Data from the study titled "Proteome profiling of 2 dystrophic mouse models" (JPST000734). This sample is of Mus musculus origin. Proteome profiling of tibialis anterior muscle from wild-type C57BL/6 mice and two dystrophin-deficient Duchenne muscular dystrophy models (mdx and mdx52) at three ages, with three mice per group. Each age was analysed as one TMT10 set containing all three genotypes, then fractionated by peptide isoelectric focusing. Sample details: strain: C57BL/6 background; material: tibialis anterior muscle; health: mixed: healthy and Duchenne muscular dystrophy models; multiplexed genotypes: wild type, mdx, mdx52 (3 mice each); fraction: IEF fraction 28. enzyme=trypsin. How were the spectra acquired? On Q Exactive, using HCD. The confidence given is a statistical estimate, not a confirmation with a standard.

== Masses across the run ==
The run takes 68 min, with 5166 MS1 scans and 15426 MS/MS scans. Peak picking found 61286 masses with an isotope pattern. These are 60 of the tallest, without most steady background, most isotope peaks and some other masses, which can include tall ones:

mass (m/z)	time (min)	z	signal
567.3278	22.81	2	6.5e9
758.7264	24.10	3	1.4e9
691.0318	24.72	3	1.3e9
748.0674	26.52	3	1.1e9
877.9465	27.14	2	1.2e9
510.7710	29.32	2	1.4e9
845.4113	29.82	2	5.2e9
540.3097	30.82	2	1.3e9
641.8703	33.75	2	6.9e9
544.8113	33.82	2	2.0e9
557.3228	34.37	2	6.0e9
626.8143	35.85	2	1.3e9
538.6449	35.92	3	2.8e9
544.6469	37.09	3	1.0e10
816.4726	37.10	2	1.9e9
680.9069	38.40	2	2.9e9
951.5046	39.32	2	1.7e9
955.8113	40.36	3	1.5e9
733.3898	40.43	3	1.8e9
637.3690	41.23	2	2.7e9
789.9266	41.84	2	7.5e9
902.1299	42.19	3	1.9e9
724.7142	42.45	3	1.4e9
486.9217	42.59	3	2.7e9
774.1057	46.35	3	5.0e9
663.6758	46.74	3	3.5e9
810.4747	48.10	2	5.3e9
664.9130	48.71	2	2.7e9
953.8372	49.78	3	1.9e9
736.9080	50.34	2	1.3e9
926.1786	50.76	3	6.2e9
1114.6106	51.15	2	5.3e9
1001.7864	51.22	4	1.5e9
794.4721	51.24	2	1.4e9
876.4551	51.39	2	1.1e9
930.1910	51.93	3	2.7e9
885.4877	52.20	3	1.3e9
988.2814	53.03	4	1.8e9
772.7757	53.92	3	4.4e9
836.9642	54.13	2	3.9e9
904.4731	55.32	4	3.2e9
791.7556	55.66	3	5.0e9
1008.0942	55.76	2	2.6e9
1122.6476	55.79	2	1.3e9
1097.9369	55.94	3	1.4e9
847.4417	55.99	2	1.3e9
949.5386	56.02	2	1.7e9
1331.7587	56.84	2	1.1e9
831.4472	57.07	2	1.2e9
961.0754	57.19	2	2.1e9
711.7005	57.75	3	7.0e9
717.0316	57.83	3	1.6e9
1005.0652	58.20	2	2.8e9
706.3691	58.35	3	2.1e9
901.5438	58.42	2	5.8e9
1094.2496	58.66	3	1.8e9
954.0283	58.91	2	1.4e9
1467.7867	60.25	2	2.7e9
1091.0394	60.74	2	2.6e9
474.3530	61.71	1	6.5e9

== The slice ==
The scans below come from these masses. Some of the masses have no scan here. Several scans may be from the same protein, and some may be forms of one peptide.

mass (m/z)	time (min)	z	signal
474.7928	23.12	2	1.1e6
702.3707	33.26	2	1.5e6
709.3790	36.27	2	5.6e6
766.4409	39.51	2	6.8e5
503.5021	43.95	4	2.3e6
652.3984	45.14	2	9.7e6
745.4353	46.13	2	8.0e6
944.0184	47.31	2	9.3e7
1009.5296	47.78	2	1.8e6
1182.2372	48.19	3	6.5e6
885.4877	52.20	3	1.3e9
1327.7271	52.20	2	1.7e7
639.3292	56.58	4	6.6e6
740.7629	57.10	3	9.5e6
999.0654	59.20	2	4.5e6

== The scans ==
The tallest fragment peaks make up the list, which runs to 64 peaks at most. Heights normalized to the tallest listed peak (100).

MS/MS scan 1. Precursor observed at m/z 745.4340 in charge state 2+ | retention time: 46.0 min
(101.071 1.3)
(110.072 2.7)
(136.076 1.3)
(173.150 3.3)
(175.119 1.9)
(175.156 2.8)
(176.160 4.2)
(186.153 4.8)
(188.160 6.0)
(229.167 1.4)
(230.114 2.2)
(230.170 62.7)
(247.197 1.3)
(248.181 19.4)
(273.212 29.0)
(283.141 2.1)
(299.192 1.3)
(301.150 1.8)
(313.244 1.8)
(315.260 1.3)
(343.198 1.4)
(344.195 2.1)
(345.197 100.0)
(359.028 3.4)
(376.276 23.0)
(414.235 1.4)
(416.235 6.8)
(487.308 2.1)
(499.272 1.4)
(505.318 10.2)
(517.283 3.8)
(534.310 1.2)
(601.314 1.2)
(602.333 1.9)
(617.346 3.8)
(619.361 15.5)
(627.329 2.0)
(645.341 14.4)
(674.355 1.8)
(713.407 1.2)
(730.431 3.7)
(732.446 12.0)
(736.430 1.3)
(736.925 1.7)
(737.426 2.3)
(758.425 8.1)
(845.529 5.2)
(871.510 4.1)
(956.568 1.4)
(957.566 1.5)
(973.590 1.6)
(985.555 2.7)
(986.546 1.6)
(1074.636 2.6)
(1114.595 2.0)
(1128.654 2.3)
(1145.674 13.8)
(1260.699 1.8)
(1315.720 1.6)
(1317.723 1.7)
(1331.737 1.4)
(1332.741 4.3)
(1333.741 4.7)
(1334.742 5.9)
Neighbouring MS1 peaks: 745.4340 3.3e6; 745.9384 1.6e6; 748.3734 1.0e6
Identified fragments:
b1: 345.197
whole tag: 230.170
y1: 376.276
y3: 619.361
b4: 645.341
y8: 1145.674
y4: 732.446
y2: 505.318
b5: 758.425
b2: 416.235
y5: 845.529
b6: 871.510
b3: 517.283
a4: 617.346
a5: 730.431
b7: 985.555
y7: 1074.636
prec-NH3^2 13C: 737.426
y8-NH3: 1128.654
internal-TQ: 230.114
internal-ATQ-H2O: 283.141
y2-H2O: 487.308
b8: 1114.595
b4-H2O: 627.329
y3-NH3: 602.333
internal-ATQ: 301.150
prec-NH3^2: 736.925
y6: 973.590
y6-NH3 13C: 957.566
b3-H2O: 499.272
internal-ATQI: 414.235
y6-NH3: 956.568
internal-TQI: 343.198
immonium Q: 101.071
prec-H2O^2: 736.430
Best hit: [TMT6plex]-N[Deamidated]ATQILNEK[TMT6plex] (high)

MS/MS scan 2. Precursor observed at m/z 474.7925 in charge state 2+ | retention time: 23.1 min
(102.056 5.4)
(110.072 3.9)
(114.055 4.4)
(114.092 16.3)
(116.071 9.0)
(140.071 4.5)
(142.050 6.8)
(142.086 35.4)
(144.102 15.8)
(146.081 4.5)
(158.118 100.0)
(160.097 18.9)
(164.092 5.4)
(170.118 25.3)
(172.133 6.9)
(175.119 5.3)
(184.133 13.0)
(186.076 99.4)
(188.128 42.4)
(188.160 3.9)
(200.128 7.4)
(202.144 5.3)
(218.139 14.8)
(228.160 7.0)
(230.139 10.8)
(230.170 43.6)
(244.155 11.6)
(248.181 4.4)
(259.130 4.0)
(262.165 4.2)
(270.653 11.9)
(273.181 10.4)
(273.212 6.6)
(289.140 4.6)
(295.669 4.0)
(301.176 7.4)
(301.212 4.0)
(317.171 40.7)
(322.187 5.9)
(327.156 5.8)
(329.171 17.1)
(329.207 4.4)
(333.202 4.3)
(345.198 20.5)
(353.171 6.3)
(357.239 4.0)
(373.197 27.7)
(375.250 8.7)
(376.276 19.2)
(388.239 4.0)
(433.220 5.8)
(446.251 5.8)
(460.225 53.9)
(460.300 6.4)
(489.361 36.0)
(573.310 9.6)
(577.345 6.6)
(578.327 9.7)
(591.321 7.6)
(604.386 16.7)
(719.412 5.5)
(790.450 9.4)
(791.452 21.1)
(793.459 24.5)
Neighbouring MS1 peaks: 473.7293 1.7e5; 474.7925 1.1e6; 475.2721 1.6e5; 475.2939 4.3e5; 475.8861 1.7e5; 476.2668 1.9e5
Identified fragments: none made
Best hit: not identified

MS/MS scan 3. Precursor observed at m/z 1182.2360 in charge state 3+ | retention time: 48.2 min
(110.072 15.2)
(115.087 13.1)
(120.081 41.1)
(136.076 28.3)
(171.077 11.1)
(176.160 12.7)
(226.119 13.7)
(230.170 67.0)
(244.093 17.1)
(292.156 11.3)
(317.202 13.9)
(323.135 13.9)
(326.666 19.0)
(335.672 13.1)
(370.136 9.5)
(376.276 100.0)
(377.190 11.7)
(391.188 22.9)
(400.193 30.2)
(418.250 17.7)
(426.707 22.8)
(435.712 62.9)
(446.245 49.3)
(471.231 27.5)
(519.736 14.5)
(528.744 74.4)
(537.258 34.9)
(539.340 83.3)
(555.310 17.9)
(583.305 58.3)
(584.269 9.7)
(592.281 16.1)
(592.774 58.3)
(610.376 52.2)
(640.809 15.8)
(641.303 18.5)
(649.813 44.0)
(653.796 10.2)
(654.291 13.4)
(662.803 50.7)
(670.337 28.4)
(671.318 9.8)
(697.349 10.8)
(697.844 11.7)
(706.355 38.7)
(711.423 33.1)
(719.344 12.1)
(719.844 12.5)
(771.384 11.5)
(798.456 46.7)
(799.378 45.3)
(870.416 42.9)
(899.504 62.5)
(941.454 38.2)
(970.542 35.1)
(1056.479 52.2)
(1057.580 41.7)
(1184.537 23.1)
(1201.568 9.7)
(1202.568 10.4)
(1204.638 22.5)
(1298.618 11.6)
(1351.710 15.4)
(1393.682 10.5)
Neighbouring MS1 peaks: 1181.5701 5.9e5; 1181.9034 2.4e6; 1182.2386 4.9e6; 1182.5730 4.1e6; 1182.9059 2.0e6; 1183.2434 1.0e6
Identified fragments:
y1: 376.276
y2: 539.340
b8^2: 528.744
whole tag: 230.170
b6^2: 435.712
y6: 899.504
b3: 583.305
b8: 1056.479
y3: 610.376
b10-NH3^2: 662.803
b2: 446.245
y5: 798.456
b5: 799.378
b6: 870.416
y8: 1057.580
immonium F: 120.081
b7: 941.454
y7: 970.542
y4: 711.423
b5^2: 400.193
b4: 670.337
immonium Y: 136.076
b7^2: 471.231
b5-H2O^2: 391.188
b6-H2O^2: 426.707
y9: 1204.638
b4-H2O^2: 326.666
a3: 555.310
a2: 418.250
y10: 1351.710
immonium H: 110.072
b8-H2O^2: 519.736
b1: 317.202
b4^2: 335.672
b11-NH3^2 13C: 719.844
b11-NH3^2: 719.344
a5: 771.384
b3^2: 292.156
b10^2: 671.318
Best hit: [TMT6plex]-SEHSEAADQ[Deamidated]RLSTYSDGGAFFSATSTAYK[TMT6plex] at M+1 (medium) / [TMT6plex]-SEHSEAADQRLSTYSDGGAFFSATSTAYK[TMT6plex] at M+2 (very low)

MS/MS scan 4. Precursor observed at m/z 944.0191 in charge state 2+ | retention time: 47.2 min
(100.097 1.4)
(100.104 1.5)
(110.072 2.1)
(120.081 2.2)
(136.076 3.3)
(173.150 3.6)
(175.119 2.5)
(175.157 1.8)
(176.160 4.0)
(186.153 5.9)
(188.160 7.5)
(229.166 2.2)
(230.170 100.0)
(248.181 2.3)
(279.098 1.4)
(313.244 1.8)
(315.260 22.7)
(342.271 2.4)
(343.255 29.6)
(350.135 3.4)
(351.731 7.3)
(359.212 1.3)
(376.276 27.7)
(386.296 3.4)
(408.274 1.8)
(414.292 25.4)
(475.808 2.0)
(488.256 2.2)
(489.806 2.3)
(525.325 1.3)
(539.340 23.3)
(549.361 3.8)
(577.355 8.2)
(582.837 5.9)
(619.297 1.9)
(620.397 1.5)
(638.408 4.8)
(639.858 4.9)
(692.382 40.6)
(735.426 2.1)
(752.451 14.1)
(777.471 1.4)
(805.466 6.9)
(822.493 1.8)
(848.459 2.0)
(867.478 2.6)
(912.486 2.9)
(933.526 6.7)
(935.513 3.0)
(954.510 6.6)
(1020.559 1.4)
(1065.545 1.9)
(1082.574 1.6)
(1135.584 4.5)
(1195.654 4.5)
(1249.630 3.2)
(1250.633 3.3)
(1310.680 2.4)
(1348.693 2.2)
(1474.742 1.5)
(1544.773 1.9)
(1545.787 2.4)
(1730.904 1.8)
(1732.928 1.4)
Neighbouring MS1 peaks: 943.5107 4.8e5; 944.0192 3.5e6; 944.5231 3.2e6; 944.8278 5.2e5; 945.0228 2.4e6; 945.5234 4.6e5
Identified fragments:
whole tag: 230.170
b4: 692.382
b1: 343.255
y1: 376.276
b2: 414.292
y2: 539.340
a1: 315.260
y4: 752.451
b3: 577.355
b5: 805.466
b6: 933.526
y6: 954.510
y3: 638.408
b8: 1135.584
y8: 1195.654
a3: 549.361
internal-AYD: 350.135
a2: 386.296
immonium Y: 136.076
b9 13C: 1250.633
b9: 1249.630
prec-NH3^2: 935.513
y5: 867.478
y11 13C: 1545.787
y9: 1310.680
b10: 1348.693
y4-NH3: 735.426
y7-NH3: 1065.545
y11: 1544.773
y7: 1082.574
y3-H2O: 620.397
internal-YD: 279.098
b7: 1020.559
a5: 777.471
Best hit: [TMT6plex]-IAYDLQSDNVYK[TMT6plex] (high)

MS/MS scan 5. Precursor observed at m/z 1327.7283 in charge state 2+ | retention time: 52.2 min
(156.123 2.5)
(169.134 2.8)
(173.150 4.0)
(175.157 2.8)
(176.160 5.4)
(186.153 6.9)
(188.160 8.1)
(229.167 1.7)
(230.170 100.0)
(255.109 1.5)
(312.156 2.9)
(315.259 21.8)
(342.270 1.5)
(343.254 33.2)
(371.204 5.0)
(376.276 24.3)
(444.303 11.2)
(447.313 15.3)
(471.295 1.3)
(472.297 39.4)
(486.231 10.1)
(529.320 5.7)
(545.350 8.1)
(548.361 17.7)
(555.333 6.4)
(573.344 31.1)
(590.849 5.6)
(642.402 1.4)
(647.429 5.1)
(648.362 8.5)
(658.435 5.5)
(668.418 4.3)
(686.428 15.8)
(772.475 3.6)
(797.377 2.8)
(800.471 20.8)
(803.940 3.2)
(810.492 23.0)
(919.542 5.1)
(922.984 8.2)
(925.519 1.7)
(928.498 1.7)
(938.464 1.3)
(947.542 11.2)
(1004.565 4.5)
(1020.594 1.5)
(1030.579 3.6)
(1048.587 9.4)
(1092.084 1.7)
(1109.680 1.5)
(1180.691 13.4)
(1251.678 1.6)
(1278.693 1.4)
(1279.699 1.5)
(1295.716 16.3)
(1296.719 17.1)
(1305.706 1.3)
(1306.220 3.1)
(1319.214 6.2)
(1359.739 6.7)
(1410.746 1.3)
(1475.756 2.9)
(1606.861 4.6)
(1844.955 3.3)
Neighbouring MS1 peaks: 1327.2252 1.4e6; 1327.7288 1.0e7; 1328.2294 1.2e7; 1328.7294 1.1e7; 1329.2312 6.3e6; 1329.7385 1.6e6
Identified fragments:
whole tag: 230.170
b2: 472.297
b1: 343.254
b3: 573.344
y1: 376.276
y5: 810.492
a1: 315.259
b5: 800.471
y3: 548.361
y9 13C: 1296.719
y9: 1295.716
b4: 686.428
y2: 447.313
y8: 1180.691
a2: 444.303
b6: 947.542
internal-VDDR: 486.231
b7: 1048.587
y9^2: 648.362
b14^2: 922.984
a3: 545.350
b10: 1359.739
b3-H2O: 555.333
prec-NH3^2: 1319.214
a4: 658.435
y4: 647.429
a6: 919.542
internal-DRV: 371.204
y12: 1606.861
b4-H2O: 668.418
a5: 772.475
b7-H2O: 1030.579
b14: 1844.955
y12^2: 803.940
internal-PVD: 312.156
y17^2: 1092.084
y6: 925.519
a7: 1020.594
y9-NH3 13C: 1279.699
y9-NH3: 1278.693
y10: 1410.746
Best hit: [TMT6plex]-IETLNFTPVDDRVDYVTAK[TMT6plex] (high)

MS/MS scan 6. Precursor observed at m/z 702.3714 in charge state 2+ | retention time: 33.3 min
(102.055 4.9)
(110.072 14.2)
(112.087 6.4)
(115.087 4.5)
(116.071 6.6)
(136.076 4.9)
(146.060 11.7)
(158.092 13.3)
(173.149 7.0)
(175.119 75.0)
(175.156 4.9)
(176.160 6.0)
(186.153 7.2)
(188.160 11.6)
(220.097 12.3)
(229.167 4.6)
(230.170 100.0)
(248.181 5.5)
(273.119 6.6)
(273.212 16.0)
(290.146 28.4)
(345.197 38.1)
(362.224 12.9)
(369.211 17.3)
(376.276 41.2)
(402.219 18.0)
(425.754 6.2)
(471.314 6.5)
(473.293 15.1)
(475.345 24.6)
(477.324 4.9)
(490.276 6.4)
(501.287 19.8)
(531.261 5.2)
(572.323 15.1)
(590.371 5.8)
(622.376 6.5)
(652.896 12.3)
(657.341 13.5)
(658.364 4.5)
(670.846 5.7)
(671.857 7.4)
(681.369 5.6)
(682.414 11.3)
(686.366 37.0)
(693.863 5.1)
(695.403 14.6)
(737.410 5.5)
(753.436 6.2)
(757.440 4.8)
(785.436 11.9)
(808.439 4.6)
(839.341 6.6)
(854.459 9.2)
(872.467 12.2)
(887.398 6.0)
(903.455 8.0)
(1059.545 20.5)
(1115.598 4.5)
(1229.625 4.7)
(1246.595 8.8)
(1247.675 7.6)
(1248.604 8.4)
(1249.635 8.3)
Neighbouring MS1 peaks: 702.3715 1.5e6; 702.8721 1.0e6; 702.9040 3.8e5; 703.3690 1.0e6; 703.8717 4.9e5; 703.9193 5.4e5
Identified fragments:
whole tag: 230.170
y1: 175.119
b1: 345.197
b5: 686.366
y2: 290.146
y10: 1059.545
b3: 501.287
b2: 402.219
a3: 473.293
b4: 572.323
y1-NH3: 158.092
b7: 872.467
b6: 785.436
b7-H2O: 854.459
y8: 903.455
y2-NH3: 273.119
immonium R-NH3: 112.087
prec-NH3^2: 693.863
immonium E: 102.055
a6: 757.440
b10: 1229.625
Best hit: [TMT6plex]-DGVANVSIEDR (high)

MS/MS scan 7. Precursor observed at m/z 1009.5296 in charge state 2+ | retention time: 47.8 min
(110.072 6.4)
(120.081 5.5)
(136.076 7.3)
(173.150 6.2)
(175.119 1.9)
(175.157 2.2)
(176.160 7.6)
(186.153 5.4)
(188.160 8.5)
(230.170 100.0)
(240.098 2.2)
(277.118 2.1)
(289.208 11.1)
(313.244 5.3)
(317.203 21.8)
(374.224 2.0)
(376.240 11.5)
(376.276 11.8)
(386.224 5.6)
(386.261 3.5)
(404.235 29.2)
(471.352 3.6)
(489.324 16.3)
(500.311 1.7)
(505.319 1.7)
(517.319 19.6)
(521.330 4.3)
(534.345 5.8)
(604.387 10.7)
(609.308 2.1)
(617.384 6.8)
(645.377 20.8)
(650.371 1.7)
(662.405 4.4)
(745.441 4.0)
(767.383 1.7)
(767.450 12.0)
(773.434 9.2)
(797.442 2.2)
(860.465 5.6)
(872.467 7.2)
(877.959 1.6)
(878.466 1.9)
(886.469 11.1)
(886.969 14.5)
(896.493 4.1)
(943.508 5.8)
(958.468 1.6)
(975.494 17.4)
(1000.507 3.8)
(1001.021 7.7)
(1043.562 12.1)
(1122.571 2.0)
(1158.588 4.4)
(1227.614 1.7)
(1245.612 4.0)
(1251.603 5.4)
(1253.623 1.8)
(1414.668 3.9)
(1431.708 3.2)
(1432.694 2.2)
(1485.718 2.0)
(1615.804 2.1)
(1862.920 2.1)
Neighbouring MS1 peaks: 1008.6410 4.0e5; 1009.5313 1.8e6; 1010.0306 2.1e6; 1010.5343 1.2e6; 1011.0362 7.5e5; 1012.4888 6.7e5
Identified fragments:
whole tag: 230.170
b2: 404.235
b1: 317.203
b4: 645.377
b3: 517.319
b7: 975.494
a3: 489.324
b11^2 13C: 886.969
y6: 1043.562
y4: 767.450
a2: 376.240
b11^2: 886.469
a1: 289.208
y3: 604.387
b5: 773.434
prec-NH3^2: 1001.021
immonium Y: 136.076
a4: 617.384
b2-H2O: 386.224
b6: 860.465
immonium F: 120.081
b9: 1251.603
y7: 1158.588
internal-YK[TMT6plex]: 521.330
y5: 896.493
a5: 745.441
y8: 1245.612
b10: 1414.668
internal-K[TMT6plex]L: 471.352
internal-FEYK[TMT6plex]: 797.442
internal-FE: 277.118
b8: 1122.571
b11-NH3^2 13C: 878.466
y8-H2O: 1227.614
internal-EYK[TMT6plex]: 650.371
b7-NH3: 958.468
b11-NH3^2: 877.959
Best hit: [TMT6plex]-SSLQQSDFEYK[TMT6plex]LD (high)

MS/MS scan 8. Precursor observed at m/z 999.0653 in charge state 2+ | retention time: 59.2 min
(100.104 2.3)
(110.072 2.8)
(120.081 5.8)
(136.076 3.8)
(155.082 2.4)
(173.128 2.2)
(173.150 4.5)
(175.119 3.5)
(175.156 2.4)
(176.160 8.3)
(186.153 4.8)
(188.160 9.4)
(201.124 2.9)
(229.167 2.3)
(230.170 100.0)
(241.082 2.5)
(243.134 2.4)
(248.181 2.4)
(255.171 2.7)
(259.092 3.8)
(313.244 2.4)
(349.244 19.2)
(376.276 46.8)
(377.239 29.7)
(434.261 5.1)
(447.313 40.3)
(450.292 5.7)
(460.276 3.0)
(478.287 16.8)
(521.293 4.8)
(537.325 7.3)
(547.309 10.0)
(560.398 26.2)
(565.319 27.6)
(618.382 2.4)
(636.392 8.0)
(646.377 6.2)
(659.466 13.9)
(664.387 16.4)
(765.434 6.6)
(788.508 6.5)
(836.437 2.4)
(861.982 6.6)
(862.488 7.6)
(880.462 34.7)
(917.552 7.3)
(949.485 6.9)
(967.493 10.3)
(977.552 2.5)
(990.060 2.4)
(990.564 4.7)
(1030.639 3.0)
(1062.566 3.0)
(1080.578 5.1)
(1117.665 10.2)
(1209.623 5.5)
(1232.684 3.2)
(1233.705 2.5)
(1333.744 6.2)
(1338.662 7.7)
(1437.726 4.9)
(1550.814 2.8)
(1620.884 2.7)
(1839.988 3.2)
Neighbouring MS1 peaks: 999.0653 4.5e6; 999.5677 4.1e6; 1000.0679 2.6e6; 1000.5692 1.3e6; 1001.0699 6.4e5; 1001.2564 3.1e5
Identified fragments:
whole tag: 230.170
y1: 376.276
y2: 447.313
b6: 880.462
b1: 377.239
b3: 565.319
y3: 560.398
a1: 349.244
b2: 478.287
b4: 664.387
y4: 659.466
b7: 967.493
y8: 1117.665
b3-H2O: 547.309
a4: 636.392
b10: 1338.662
a3: 537.325
y6: 917.552
b7-H2O: 949.485
b5: 765.434
y5: 788.508
y10: 1333.744
b4-H2O: 646.377
immonium F: 120.081
a2: 450.292
b9: 1209.623
b8: 1080.578
b11: 1437.726
prec-H2O^2 13C: 990.564
internal-EQ[Deamidated]: 259.092
y9: 1232.684
b2-H2O: 460.276
y7: 1030.639
b8-H2O: 1062.566
internal-VT: 201.124
b12: 1550.814
y13: 1620.884
internal-EQ[Deamidated]-H2O: 241.082
prec-H2O^2: 990.060
internal-LE: 243.134
internal-VT-CO: 173.128
Best hit: [TMT6plex]-FTSVTDSLEQ[Deamidated]VLAK[TMT6plex] (high)

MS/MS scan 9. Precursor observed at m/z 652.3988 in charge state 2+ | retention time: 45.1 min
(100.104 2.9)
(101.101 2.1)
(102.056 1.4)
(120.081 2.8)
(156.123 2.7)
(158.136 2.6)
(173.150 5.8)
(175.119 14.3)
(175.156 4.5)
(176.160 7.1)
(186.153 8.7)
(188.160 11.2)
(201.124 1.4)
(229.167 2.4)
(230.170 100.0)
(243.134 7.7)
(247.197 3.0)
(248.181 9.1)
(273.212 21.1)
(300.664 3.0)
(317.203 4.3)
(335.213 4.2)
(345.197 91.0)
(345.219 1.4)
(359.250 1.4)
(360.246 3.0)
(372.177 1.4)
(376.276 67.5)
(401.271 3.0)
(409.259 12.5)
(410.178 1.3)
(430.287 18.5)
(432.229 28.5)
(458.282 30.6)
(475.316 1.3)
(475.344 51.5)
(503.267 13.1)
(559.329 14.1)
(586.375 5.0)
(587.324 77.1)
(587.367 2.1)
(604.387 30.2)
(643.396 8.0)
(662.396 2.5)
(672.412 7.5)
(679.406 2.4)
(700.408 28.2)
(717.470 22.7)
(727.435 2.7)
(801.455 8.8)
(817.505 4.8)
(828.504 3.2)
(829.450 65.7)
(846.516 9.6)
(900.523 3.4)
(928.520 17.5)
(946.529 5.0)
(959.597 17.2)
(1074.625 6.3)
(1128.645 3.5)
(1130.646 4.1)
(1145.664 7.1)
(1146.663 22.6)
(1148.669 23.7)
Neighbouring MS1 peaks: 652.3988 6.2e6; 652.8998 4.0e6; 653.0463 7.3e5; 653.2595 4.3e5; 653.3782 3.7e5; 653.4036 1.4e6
Identified fragments:
whole tag: 230.170
b1: 345.197
b3: 587.324
y1: 376.276
b5: 829.450
y2: 475.344
b2: 458.282
y3: 604.387
b4: 700.408
y4: 717.470
a2: 430.287
b6: 928.520
y6: 959.597
a3: 559.329
y5: 846.516
a5: 801.455
prec-H2O^2: 643.396
internal-LE: 243.134
a4: 672.412
y3-H2O: 586.375
a1: 317.203
a6: 900.523
y5-H2O: 828.504
y1-NH3: 359.250
immonium E: 102.056
internal-ELE: 372.177
Best hit: [TMT6plex]-DLELEVK[TMT6plex] (high)

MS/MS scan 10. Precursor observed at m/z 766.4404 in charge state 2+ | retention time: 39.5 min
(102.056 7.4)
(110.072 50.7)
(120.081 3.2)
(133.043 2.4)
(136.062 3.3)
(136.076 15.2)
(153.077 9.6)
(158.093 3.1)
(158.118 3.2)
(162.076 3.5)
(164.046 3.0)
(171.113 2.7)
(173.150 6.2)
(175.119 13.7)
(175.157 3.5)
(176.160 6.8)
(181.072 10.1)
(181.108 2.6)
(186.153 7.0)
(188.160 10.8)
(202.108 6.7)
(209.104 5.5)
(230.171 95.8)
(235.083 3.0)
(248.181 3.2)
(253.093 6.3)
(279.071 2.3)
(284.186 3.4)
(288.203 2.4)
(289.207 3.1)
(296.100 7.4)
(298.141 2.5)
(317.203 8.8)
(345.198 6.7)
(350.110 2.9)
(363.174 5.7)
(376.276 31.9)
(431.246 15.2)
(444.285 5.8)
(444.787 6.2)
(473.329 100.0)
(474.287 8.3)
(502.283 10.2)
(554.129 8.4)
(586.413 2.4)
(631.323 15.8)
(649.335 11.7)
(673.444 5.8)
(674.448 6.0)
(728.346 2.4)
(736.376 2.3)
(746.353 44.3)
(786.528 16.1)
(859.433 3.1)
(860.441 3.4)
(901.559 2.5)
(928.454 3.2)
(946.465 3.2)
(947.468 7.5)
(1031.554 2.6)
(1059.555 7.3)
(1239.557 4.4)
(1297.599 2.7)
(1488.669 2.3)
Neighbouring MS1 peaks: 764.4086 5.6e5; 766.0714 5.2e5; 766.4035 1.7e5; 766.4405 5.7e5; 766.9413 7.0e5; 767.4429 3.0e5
Identified fragments:
y2: 473.329
whole tag: 230.171
b5: 746.353
y1: 376.276
y5: 786.528
b4: 631.323
b2: 431.246
b3: 502.283
b1: 317.203
a3: 474.287
immonium E: 102.056
b8: 1059.555
y4: 673.444
b6 13C: 860.441
b7: 946.465
b7-H2O: 928.454
a1: 289.207
b6: 859.433
a8: 1031.554
y6: 901.559
b5-H2O: 728.346
y3: 586.413
Best hit: [TMT6plex]-SNAEN[Deamidated]ISIPK[TMT6plex] (high)

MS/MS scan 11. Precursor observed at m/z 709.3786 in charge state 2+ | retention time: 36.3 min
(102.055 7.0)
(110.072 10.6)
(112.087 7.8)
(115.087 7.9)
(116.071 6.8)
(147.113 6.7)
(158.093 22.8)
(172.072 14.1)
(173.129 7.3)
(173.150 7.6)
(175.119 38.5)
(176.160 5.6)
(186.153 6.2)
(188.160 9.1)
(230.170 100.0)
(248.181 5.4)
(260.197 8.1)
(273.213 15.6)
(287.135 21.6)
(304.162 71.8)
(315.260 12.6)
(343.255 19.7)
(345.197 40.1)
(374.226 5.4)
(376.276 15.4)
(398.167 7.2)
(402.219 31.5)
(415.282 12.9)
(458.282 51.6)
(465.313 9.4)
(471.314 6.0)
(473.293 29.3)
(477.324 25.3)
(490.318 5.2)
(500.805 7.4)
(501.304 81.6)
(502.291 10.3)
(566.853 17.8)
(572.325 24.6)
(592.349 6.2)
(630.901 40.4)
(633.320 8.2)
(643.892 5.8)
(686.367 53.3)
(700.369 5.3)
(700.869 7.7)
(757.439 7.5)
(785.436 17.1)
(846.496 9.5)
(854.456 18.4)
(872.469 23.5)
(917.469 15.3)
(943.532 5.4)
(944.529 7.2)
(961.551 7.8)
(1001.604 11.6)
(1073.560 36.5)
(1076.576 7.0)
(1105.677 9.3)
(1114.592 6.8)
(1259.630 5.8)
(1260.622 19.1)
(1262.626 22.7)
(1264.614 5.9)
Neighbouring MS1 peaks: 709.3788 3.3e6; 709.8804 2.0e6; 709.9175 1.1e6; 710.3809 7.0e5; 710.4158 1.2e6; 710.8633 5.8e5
Identified fragments: none made
Best hit: no peptide assigned

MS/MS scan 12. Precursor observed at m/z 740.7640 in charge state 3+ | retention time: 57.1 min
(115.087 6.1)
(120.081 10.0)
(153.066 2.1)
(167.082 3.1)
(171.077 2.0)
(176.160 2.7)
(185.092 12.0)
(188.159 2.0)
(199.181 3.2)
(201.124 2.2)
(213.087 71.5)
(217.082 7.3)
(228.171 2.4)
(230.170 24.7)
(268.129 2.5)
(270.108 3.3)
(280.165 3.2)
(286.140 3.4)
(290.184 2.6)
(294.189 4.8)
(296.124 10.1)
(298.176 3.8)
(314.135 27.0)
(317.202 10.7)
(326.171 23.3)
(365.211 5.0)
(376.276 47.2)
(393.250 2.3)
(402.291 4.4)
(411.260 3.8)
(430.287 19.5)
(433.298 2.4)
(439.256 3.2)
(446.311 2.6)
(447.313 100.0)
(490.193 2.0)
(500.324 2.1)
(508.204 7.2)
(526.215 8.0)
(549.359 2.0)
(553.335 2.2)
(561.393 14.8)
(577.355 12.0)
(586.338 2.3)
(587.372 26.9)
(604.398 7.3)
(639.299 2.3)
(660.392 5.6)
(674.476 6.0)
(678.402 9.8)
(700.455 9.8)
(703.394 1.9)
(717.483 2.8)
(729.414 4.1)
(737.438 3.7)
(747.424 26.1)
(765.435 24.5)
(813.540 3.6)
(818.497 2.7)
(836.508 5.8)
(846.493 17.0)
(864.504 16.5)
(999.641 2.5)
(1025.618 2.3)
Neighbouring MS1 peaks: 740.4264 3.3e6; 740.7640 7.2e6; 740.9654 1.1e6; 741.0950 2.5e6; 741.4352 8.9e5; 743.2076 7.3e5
Identified fragments:
y2: 447.313
internal-PD: 213.087
y1: 376.276
internal-PDT: 314.135
b5-H2O: 747.424
whole tag: 230.170
b5: 765.435
internal-PDL: 326.171
b2: 430.287
b6-H2O: 846.493
b6: 864.504
b3: 577.355
internal-PD-CO: 185.092
b1: 317.202
internal-PDT-H2O: 296.124
immonium F: 120.081
b4: 678.402
internal-PDTPD: 526.215
internal-DT: 217.082
a6: 836.508
b4-H2O: 660.392
a2: 402.291
a5: 737.438
internal-PDLL: 439.256
internal-PDTPDL: 639.299
a3: 549.359
Best hit: [TMT6plex]-SIFTSVPDTPDLLRAK[TMT6plex] at M+2 (fairly high)

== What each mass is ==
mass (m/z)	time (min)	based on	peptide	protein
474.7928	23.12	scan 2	unassigned	-
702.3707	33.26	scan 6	[TMT6plex]-DGVANVSIEDR	Sod1
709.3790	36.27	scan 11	unassigned	-
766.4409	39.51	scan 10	[TMT6plex]-SNAEN[Deamidated]ISIPK[TMT6plex]	Neb
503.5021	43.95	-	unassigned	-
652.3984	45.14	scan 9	[TMT6plex]-DLELEVK[TMT6plex]	Neb
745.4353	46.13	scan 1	[TMT6plex]-N[Deamidated]ATQILNEK[TMT6plex]	Neb
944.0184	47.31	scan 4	[TMT6plex]-IAYDLQSDNVYK[TMT6plex]	Neb
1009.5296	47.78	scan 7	[TMT6plex]-SSLQQSDFEYK[TMT6plex]LD	Neb
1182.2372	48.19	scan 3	[TMT6plex]-SEHSEAADQ[Deamidated]RLSTYSDGGAFFSATSTAYK[TMT6plex] at M+1 (uncertain)	Neb
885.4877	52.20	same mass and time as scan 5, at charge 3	[TMT6plex]-IETLNFTPVDDRVDYVTAK[TMT6plex]	Neb
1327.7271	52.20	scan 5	[TMT6plex]-IETLNFTPVDDRVDYVTAK[TMT6plex]	Neb
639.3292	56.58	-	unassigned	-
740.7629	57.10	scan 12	[TMT6plex]-SIFTSVPDTPDLLRAK[TMT6plex] at M+2	Neb
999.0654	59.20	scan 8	[TMT6plex]-FTSVTDSLEQ[Deamidated]VLAK[TMT6plex]	Neb

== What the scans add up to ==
- Scans 1, 3, 4, 5, 7, 8, 9, 10 and 12: 9 peptides of Nebulin (Neb, A0A571BF58). These scans cover residues 2937-2950, 4652-4661, 4875-4893, 5068-5079, 5894-5909, 6332-6344, 6760-6768, 6773-6779 and 7405-7433 of its 7523 residues.